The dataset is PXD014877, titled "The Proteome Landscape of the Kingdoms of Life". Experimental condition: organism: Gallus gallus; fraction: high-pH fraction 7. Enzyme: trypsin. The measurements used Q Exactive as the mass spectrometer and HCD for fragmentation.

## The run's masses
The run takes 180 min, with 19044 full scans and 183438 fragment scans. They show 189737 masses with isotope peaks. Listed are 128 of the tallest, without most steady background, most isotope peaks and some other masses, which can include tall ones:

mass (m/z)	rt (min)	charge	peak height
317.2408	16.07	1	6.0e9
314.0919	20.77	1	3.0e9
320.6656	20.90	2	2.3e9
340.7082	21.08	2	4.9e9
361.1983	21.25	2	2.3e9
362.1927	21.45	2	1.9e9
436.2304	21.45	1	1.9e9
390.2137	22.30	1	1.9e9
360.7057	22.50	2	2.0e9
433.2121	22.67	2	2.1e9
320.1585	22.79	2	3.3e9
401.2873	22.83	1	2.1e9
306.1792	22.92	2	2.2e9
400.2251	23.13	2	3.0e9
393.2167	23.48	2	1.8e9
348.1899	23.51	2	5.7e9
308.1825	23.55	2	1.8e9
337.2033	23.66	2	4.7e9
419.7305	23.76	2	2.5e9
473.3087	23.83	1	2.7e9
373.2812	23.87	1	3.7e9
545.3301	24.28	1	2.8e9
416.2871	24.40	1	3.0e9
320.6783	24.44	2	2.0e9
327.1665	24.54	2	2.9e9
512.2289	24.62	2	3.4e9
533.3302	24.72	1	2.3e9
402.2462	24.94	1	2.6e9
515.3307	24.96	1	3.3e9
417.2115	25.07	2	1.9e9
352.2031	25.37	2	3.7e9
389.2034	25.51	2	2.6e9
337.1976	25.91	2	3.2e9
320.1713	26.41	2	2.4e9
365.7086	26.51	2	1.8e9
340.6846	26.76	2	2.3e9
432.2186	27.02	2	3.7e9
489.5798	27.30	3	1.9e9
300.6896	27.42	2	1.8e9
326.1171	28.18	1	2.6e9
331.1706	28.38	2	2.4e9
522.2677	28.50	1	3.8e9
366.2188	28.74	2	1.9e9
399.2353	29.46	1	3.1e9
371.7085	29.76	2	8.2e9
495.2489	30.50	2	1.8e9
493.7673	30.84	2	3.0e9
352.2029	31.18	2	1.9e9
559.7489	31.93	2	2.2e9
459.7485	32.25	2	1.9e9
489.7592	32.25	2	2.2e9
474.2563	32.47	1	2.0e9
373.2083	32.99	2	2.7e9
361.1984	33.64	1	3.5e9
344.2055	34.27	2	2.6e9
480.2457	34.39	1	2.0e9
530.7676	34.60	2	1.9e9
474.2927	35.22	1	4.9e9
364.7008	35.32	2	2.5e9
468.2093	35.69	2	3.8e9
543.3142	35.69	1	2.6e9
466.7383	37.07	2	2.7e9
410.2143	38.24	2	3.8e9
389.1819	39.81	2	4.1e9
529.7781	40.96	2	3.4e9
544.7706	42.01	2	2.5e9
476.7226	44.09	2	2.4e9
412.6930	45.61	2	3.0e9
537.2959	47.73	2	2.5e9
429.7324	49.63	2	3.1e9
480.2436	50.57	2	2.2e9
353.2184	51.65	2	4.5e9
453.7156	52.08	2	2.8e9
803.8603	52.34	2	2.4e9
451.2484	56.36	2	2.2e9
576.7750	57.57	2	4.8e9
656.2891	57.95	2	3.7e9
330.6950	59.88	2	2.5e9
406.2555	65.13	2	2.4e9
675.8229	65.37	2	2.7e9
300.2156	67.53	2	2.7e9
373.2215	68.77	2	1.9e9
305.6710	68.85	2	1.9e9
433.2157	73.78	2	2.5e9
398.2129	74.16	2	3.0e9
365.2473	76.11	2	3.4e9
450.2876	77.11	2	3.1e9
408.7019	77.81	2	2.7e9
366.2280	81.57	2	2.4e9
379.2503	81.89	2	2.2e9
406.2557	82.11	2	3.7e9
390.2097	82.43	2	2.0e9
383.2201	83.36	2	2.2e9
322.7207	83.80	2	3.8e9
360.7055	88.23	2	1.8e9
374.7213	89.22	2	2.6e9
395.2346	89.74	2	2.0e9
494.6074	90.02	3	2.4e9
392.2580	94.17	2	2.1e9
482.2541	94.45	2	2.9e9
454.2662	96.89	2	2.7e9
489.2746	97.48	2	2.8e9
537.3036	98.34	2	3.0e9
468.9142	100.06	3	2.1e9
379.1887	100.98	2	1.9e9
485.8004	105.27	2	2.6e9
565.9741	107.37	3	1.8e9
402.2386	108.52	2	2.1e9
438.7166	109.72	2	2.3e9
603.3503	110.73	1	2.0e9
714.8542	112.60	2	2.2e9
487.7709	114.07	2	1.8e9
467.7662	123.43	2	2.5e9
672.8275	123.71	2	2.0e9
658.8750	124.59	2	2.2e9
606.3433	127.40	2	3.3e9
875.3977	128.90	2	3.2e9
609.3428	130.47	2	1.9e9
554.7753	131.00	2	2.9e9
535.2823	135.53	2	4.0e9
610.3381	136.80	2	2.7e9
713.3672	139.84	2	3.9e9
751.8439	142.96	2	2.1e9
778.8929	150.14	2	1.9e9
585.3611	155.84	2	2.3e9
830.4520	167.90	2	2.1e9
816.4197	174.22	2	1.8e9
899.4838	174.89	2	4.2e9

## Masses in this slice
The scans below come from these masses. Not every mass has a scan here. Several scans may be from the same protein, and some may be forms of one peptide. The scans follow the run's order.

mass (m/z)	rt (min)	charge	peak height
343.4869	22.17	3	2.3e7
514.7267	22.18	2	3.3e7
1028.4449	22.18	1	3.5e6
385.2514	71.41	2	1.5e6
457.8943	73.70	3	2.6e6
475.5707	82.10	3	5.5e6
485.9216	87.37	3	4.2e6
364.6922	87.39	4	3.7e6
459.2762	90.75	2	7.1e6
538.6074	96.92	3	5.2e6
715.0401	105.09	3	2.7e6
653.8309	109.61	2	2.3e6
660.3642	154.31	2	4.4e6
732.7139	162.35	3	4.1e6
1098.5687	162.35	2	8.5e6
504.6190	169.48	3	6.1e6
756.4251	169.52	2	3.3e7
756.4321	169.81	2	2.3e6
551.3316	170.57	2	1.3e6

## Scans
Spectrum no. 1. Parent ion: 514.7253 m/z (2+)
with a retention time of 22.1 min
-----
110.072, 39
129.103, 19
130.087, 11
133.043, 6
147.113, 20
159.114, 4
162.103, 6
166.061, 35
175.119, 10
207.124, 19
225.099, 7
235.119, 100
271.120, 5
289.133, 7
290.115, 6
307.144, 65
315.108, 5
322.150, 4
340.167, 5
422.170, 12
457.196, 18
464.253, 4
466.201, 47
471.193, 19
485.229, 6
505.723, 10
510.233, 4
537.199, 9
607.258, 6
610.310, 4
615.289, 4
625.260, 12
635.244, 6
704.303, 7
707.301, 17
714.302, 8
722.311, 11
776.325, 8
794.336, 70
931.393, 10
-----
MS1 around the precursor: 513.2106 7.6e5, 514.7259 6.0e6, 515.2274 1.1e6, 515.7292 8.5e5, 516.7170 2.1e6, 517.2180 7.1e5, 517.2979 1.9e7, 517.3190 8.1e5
Best match: PHSGIDDC[+57.0215]K - secure
Annotated peaks: [(110.07, "imm. H"), (129.10, "y_1-H2O+"), (130.09, "y_1-NH3+"), (133.04, "imm. C(cam)"), (147.11, "y_1+"), (207.12, "a_2+"), (225.10, "HS internal"), (235.12, "b_2+"), (289.13, "y_2-H2O+"), (290.12, "y_2-NH3+"), (307.14, "y_2+"), (322.15, "b_3+"), (422.17, "y_3+"), (457.20, "y_8-H2O++"), (466.20, "y_8++"), (505.72, "precursor-H2O++"), (537.20, "y_4+"), (704.30, "b_7-H2O+"), (707.30, "y_6+"), (722.31, "b_7+"), (776.33, "y_7-H2O+"), (794.34, "y_7+"), (931.39, "y_8+")]

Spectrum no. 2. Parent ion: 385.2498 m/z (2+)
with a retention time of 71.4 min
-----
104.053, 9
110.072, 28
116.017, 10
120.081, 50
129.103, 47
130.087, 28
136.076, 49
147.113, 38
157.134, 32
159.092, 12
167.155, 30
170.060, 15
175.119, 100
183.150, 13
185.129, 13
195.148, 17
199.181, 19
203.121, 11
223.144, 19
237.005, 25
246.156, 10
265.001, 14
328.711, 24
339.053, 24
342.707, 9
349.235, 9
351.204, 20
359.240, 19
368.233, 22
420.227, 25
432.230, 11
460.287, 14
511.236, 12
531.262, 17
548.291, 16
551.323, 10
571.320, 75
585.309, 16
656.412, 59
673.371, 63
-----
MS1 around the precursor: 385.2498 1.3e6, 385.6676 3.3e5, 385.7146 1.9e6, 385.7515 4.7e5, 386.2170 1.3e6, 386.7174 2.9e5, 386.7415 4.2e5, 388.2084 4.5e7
Best match: no peptide assigned

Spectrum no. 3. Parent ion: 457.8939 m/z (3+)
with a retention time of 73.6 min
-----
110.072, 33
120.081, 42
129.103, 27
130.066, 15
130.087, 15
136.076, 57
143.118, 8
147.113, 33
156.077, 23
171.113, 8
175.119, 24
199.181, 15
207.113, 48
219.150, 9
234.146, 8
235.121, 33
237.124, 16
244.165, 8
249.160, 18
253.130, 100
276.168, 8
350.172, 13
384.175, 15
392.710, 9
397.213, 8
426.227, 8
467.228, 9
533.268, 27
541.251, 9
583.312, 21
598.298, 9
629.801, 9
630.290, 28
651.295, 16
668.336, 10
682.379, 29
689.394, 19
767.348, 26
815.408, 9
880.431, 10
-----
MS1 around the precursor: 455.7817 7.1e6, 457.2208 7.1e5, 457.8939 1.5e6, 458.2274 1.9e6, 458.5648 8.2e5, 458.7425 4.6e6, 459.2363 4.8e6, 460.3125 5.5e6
Best match: LYNTLHYYER - secure
Annotated peaks: [(110.07, "imm. H"), (136.08, "imm. Y"), (175.12, "y_1+"), (249.16, "a_2+"), (384.18, "y_5++"), (467.23, "y_3+"), (629.80, "y_9++"), (630.29, "y_4+"), (767.35, "y_5+"), (880.43, "y_6+")]

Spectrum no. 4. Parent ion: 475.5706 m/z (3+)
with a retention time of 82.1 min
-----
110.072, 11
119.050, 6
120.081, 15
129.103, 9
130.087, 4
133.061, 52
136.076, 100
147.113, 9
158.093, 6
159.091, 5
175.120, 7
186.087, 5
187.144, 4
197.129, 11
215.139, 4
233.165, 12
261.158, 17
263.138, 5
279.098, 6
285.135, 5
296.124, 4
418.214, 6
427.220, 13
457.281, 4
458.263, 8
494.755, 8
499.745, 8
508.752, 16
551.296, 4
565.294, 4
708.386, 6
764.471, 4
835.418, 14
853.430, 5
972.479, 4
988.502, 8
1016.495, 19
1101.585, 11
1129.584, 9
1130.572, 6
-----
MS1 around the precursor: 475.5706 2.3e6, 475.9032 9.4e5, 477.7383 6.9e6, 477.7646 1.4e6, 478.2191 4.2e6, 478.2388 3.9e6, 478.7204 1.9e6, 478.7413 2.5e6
Best match: FHDRPVTYLYN - secure
Annotated peaks: [(110.07, "imm. H"), (120.08, "imm. F"), (133.06, "y_1+"), (136.08, "imm. Y"), (197.13, "PV internal"), (279.10, "y_2-NH3+"), (285.14, "b_2+"), (296.12, "y_2+"), (418.21, "b_7-H2O++"), (427.22, "b_7++"), (499.75, "b_8-H2O++"), (508.75, "b_8++"), (565.29, "b_9++"), (835.42, "b_7-H2O+"), (853.43, "b_7+"), (988.50, "a_8+"), (1016.50, "b_8+"), (1101.59, "a_9+"), (1129.58, "b_9+")]

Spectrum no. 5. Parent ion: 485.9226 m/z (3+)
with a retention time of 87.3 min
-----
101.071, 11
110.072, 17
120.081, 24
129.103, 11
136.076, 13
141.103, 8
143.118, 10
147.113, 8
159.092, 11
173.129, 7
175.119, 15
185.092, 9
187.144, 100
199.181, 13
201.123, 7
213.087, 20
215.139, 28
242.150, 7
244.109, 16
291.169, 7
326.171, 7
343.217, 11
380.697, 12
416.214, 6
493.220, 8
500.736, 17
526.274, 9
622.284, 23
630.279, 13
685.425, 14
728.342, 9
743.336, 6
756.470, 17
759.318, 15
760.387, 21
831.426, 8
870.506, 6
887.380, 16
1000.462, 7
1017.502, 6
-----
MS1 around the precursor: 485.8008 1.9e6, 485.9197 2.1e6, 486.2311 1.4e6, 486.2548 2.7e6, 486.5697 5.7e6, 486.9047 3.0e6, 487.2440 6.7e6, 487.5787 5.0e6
Best match: PDILWAPHHVDR - secure
Annotated peaks: [(110.07, "imm. H"), (159.09, "imm. W"), (175.12, "y_1+"), (185.09, "a_2+"), (213.09, "b_2+"), (326.17, "b_3+"), (380.70, "y_6++"), (416.21, "y_7++"), (500.74, "y_8-NH3++"), (526.27, "y_4+"), (760.39, "y_6+"), (831.43, "y_7+"), (1017.50, "y_8+")]

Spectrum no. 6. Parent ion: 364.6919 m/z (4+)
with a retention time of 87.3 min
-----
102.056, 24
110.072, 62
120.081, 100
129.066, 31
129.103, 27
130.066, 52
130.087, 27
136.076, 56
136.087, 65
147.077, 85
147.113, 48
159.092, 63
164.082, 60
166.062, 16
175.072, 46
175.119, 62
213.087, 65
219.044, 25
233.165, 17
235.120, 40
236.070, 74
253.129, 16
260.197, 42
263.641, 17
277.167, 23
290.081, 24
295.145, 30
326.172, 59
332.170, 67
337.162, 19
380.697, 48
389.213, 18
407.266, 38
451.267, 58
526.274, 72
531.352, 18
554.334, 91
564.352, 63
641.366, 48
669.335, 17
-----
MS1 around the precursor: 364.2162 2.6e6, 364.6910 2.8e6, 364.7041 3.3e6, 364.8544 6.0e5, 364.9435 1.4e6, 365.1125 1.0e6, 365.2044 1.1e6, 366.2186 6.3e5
Same neutral mass as scan 5, in a different charge state and at about the same time. Recurring here: that scan's b_2+, b_3+, y_1+, y_4+ and y_6++.
Best match: PDILWAPHHVDR - secure
Annotated peaks: [(110.07, "imm. H"), (159.09, "imm. W"), (175.12, "y_1+"), (213.09, "b_2+"), (263.64, "y_4++"), (326.17, "b_3+"), (332.17, "y_5++"), (380.70, "y_6++"), (389.21, "y_3+"), (526.27, "y_4+")]

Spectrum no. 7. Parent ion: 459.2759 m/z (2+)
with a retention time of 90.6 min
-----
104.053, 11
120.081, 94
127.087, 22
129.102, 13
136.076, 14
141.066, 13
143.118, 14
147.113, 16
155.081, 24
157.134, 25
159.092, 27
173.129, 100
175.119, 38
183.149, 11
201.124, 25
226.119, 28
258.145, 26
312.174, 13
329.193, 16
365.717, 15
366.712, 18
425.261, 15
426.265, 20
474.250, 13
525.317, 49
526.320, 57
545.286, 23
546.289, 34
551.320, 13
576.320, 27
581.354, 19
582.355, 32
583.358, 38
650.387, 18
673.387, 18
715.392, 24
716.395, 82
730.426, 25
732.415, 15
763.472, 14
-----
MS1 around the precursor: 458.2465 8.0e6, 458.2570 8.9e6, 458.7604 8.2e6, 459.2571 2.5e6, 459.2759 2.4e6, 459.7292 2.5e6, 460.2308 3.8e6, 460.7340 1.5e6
Best match: GPLVYAGIK - probable
Annotated peaks: [(127.09, "a_2+"), (129.10, "y_1-H2O+"), (136.08, "imm. Y"), (147.11, "y_1+"), (155.08, "b_2+"), (551.32, "y_5+"), (650.39, "y_6+"), (763.47, "y_7+")]

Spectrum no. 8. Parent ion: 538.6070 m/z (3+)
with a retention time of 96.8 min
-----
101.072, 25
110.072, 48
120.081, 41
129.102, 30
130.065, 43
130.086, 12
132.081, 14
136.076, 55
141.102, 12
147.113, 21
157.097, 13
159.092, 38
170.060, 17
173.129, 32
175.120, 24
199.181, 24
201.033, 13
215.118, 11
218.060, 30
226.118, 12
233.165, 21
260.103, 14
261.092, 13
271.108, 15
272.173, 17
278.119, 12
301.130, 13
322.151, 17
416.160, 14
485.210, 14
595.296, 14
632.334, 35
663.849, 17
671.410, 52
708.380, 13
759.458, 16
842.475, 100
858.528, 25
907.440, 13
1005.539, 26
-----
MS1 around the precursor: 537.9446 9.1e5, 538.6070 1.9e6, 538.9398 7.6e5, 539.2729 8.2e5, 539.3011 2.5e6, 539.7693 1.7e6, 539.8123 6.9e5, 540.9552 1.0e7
Best match: WTPSHYPITENIR - probable
Annotated peaks: [(110.07, "imm. H"), (136.08, "imm. Y"), (159.09, "imm. W"), (175.12, "y_1+"), (322.15, "PSH internal"), (632.33, "y_5+"), (663.85, "y_11++"), (842.48, "y_7+"), (1005.54, "y_8+")]

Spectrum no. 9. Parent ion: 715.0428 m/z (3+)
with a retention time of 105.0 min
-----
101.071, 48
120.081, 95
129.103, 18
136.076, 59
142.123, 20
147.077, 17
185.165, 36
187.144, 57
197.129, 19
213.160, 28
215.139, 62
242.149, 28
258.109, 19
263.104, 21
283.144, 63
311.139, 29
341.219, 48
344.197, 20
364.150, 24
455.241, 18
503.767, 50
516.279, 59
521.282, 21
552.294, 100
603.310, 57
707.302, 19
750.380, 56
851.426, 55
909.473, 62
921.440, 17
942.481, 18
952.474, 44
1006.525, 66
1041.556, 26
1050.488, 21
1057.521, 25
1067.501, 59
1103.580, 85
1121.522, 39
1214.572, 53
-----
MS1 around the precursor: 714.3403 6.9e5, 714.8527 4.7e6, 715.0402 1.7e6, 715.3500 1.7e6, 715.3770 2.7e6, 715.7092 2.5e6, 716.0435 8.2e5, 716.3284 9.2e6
Best match: VLQLQGSGEQPPPGLGC[+57.0215]HIR - probable
Annotated peaks: [(101.07, "imm. Q"), (185.17, "a_2+"), (213.16, "b_2+"), (341.22, "b_3+"), (455.24, "y_8++"), (503.77, "y_9++"), (552.29, "y_10++"), (909.47, "y_8+"), (1006.53, "y_9+"), (1103.58, "y_10+")]
Another precursor seems to contribute: LTFDTTFSPNTGK, 2+, precursor 714.85. Ions: b_2+ 215.14, y_5+ 516.28, y_6+ 603.31, y_7+ 750.38, y_8+ 851.43, y_9+ 952.47, y_10+ 1067.50, y_11+ 1214.57

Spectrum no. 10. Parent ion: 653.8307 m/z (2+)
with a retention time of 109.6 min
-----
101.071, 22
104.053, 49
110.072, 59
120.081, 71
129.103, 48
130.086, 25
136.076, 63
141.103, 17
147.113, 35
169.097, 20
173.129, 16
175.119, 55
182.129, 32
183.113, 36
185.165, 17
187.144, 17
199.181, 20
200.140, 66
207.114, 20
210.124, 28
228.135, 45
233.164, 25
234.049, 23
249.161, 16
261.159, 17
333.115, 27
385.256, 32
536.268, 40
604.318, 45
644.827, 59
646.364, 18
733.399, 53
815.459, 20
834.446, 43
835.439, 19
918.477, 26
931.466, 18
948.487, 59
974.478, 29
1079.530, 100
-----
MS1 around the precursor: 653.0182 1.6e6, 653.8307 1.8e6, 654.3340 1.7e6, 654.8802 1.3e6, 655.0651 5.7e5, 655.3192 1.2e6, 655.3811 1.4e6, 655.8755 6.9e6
Best match: QVMNTSFNPLR - secure
Annotated peaks: [(101.07, "a_1+"), (104.05, "imm. M"), (120.08, "imm. F"), (175.12, "y_1+"), (200.14, "a_2+"), (210.12, "b_2-H2O+"), (228.14, "b_2+"), (385.26, "y_3+"), (644.83, "precursor-H2O++"), (646.36, "y_5+"), (733.40, "y_6+"), (834.45, "y_7+"), (931.47, "y_8-NH3+"), (948.49, "y_8+"), (1079.53, "y_9+")]

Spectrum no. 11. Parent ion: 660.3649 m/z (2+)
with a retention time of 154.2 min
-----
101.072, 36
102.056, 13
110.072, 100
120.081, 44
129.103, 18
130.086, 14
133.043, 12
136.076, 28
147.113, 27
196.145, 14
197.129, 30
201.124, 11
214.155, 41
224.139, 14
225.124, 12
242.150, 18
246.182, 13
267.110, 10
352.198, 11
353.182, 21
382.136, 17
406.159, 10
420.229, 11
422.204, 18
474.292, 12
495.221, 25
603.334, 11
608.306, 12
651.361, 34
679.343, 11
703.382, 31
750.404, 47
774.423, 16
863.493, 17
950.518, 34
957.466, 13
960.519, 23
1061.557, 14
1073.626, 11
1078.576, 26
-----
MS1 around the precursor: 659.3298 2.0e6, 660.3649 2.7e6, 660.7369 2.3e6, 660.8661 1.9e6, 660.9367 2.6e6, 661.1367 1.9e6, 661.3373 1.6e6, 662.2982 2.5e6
Best match: QLQSIFEEVVK - secure
Annotated peaks: [(101.07, "a_1+"), (102.06, "imm. E"), (120.08, "imm. F"), (129.10, "y_1-H2O+"), (130.09, "y_1-NH3+"), (147.11, "y_1+"), (201.12, "SI internal"), (214.16, "a_2+"), (224.14, "b_2-H2O+"), (225.12, "b_2-NH3+"), (242.15, "b_2+"), (246.18, "y_2+"), (352.20, "b_3-H2O+"), (353.18, "b_3-NH3+"), (406.16, "FEE internal"), (474.29, "y_4+"), (603.33, "y_5+"), (651.36, "precursor-H2O++"), (750.40, "y_6+"), (863.49, "y_7+"), (950.52, "y_8+"), (957.47, "b_8-H2O+"), (1061.56, "y_9-NH3+"), (1078.58, "y_9+")]

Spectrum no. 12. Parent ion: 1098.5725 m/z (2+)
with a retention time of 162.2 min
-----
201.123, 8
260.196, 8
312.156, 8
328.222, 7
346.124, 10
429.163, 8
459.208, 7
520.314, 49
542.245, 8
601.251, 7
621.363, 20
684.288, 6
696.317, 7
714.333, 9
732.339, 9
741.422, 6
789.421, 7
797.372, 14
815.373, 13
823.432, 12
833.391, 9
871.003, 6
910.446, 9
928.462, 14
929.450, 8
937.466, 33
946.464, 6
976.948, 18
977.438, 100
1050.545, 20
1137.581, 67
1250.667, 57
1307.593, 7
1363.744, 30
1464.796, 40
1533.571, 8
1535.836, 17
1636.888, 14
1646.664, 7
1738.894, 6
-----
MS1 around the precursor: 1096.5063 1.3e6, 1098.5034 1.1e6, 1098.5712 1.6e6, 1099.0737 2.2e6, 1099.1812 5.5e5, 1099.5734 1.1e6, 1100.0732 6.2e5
Best match: LSEETTATLLSINSDTPYLK - secure
Annotated peaks: [(201.12, "b_2+"), (260.20, "y_2+"), (312.16, "b_3-H2O+"), (328.22, "TLL internal"), (346.12, "SEE internal"), (459.21, "b_4+"), (520.31, "y_4+"), (542.25, "b_5-H2O+"), (621.36, "y_5+"), (714.33, "b_7-H2O+"), (732.34, "b_7+"), (815.37, "b_8-H2O+"), (823.43, "y_7+"), (833.39, "b_8+"), (928.46, "b_9-H2O+"), (937.47, "y_8+"), (946.46, "b_9+"), (1050.55, "y_9+"), (1137.58, "y_10+"), (1250.67, "y_11+"), (1363.74, "y_12+"), (1464.80, "y_13+"), (1535.84, "y_14+"), (1636.89, "y_15+")]

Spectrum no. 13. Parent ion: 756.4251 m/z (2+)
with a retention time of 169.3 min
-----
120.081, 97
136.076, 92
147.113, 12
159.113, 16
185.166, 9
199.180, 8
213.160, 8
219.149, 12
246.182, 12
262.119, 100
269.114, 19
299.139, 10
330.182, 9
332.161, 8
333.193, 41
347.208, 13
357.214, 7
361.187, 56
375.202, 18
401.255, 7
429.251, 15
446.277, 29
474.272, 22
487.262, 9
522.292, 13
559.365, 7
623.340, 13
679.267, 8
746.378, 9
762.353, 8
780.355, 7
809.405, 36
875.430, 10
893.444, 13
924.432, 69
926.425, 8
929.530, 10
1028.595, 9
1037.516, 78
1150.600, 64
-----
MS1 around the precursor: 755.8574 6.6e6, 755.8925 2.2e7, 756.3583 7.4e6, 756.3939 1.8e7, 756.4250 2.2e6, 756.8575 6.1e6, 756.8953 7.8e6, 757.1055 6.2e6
Best match: VANQAVEEILNIAK - uncertain
Annotated peaks: [(147.11, "y_1+"), (929.53, "y_8+"), (1028.60, "y_9+")]
Another precursor seems to contribute: GGFVLLDGETFEVK, 2+, precursor 755.89. Ions: y_2+ 246.18, b_3+ 262.12, b_4+ 361.19, b_5+ 474.27, y_4+ 522.29, y_5+ 623.34, y_7+ 809.41, y_8+ 924.43, y_9+ 1037.52, y_10+ 1150.60

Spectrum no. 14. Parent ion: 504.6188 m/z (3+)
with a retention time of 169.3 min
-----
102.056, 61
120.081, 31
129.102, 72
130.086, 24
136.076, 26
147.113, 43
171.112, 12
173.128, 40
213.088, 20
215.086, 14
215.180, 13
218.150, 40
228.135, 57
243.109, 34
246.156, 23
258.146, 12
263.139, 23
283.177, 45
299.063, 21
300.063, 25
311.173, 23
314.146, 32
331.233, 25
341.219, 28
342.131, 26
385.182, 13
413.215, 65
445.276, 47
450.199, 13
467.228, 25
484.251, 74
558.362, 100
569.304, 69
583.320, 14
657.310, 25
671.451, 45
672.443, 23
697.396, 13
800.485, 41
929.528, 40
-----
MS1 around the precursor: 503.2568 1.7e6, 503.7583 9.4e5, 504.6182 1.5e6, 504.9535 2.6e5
Best match: VANQAVEEILNIAK - secure
Annotated peaks: [(102.06, "imm. E"), (129.10, "y_1-H2O+"), (130.09, "y_1-NH3+"), (147.11, "y_1+"), (171.11, "b_2+"), (218.15, "y_2+"), (228.14, "LN internal"), (243.11, "NQ internal"), (314.15, "ANQ internal"), (331.23, "y_3+"), (341.22, "ILN internal"), (385.18, "ANQA internal"), (413.22, "b_4+"), (445.28, "y_4+"), (467.23, "b_5-NH3+"), (484.25, "b_5+"), (558.36, "y_5+"), (583.32, "b_6+"), (671.45, "y_6+"), (800.49, "y_7+"), (929.53, "y_8+")]

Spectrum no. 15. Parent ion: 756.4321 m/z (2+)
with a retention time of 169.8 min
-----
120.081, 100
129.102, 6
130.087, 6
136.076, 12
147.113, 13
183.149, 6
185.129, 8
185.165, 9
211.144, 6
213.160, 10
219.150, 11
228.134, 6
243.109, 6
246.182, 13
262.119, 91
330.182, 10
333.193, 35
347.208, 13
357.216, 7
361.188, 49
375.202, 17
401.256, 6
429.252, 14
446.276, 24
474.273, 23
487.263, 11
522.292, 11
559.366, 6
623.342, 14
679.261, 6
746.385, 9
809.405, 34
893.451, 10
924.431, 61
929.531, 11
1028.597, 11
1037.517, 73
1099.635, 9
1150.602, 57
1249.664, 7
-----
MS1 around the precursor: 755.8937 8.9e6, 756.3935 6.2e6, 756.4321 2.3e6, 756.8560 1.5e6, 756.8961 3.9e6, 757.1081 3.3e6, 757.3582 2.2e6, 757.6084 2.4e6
Best match: VANQAVEEILNIAK - probable
Annotated peaks: [(129.10, "y_1-H2O+"), (130.09, "y_1-NH3+"), (147.11, "y_1+"), (929.53, "y_8+"), (1028.60, "y_9+"), (1099.64, "y_10+")]
Another precursor seems to contribute: GGFVLLDGETFEVK, 2+, precursor 755.89. Ions: y_2+ 246.18, b_3+ 262.12, b_4+ 361.19, b_5+ 474.27, y_4+ 522.29, y_5+ 623.34, y_7+ 809.41, y_8+ 924.43, y_9+ 1037.52, y_10+ 1150.60, y_11+ 1249.66

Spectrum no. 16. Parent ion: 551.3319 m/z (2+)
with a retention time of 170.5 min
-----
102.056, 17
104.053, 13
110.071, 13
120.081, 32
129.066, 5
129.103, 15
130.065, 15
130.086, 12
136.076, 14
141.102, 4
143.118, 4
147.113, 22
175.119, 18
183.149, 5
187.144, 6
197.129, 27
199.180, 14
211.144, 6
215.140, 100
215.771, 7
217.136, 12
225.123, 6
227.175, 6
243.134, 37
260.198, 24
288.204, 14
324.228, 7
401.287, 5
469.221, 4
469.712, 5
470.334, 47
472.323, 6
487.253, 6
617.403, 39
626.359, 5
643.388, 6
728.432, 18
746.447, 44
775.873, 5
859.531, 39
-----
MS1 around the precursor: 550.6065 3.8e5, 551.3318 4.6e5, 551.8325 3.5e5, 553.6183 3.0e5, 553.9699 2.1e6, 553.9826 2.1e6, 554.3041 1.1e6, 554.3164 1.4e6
Best match: EIIEFPILK - probable
Annotated peaks: [(102.06, "a_1+"), (120.08, "imm. F"), (129.10, "y_1-H2O+"), (130.09, "y_1-NH3+"), (147.11, "y_1+"), (183.15, "PI-CO internal"), (199.18, "II-CO internal"), (211.14, "PI internal"), (215.14, "a_2+"), (225.12, "b_2-H2O+"), (227.18, "II internal"), (243.13, "b_2+"), (260.20, "y_2+"), (324.23, "PIL internal"), (470.33, "y_4+"), (487.25, "IEFP internal"), (617.40, "y_5+"), (728.43, "y_6-H2O+"), (746.45, "y_6+"), (859.53, "y_7+")]

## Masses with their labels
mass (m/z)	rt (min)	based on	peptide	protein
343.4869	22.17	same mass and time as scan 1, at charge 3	PHSGIDDC[+57.0215]K	ERI3
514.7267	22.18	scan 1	PHSGIDDC[+57.0215]K	ERI3
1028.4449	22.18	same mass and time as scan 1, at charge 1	PHSGIDDC[+57.0215]K	ERI3
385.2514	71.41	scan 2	not assigned	-
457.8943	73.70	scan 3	LYNTLHYYER	MED23
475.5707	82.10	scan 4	FHDRPVTYLYN	MED23
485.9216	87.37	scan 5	PDILWAPHHVDR	MIOS
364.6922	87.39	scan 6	PDILWAPHHVDR	MIOS
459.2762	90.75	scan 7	GPLVYAGIK	MIOS
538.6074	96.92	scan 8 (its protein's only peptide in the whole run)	WTPSHYPITENIR	TTPAL (rests on one peptide)
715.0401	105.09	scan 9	VLQLQGSGEQPPPGLGC[+57.0215]HIR	LMF1
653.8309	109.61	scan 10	QVMNTSFNPLR	LMF1
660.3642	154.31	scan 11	QLQSIFEEVVK	MED23
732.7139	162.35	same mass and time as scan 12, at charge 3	LSEETTATLLSINSDTPYLK	MIOS
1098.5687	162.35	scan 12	LSEETTATLLSINSDTPYLK	MIOS
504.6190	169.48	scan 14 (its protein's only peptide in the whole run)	VANQAVEEILNIAK	NADK2 (rests on one peptide)
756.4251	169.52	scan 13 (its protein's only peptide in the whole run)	VANQAVEEILNIAK (uncertain)	NADK2, if the peptide is right (rests on one peptide)
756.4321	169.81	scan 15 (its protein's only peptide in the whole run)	VANQAVEEILNIAK	NADK2 (rests on one peptide)
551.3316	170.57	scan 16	EIIEFPILK	ERI3

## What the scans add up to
- Scans 1 and 16: 2 peptides of ERI1 exoribonuclease 3 (ERI3, O43414, Homo sapiens). These scans cover residues 164-172 and 306-314 of its 337 residues.
- Scans 3, 4 and 11: 3 peptides of Mediator of RNA polymerase II transcription subunit 23 (MED23, A0A8V0XRL4). These scans cover residues 11-21 and 1010-1027 of its 1402 residues.
- Scans 5, 6, 7 and 12: 3 peptides of Meiosis regulator for oocyte development (MIOS, F1NS24). These scans cover residues 6-17, 45-64 and 450-458 of its 877 residues.
- Scans 9 and 10: 2 peptides of Lipase maturation factor (LMF1, A0A8V0Z6Q0). These scans cover residues 284-303 and 330-340 of its 506 residues.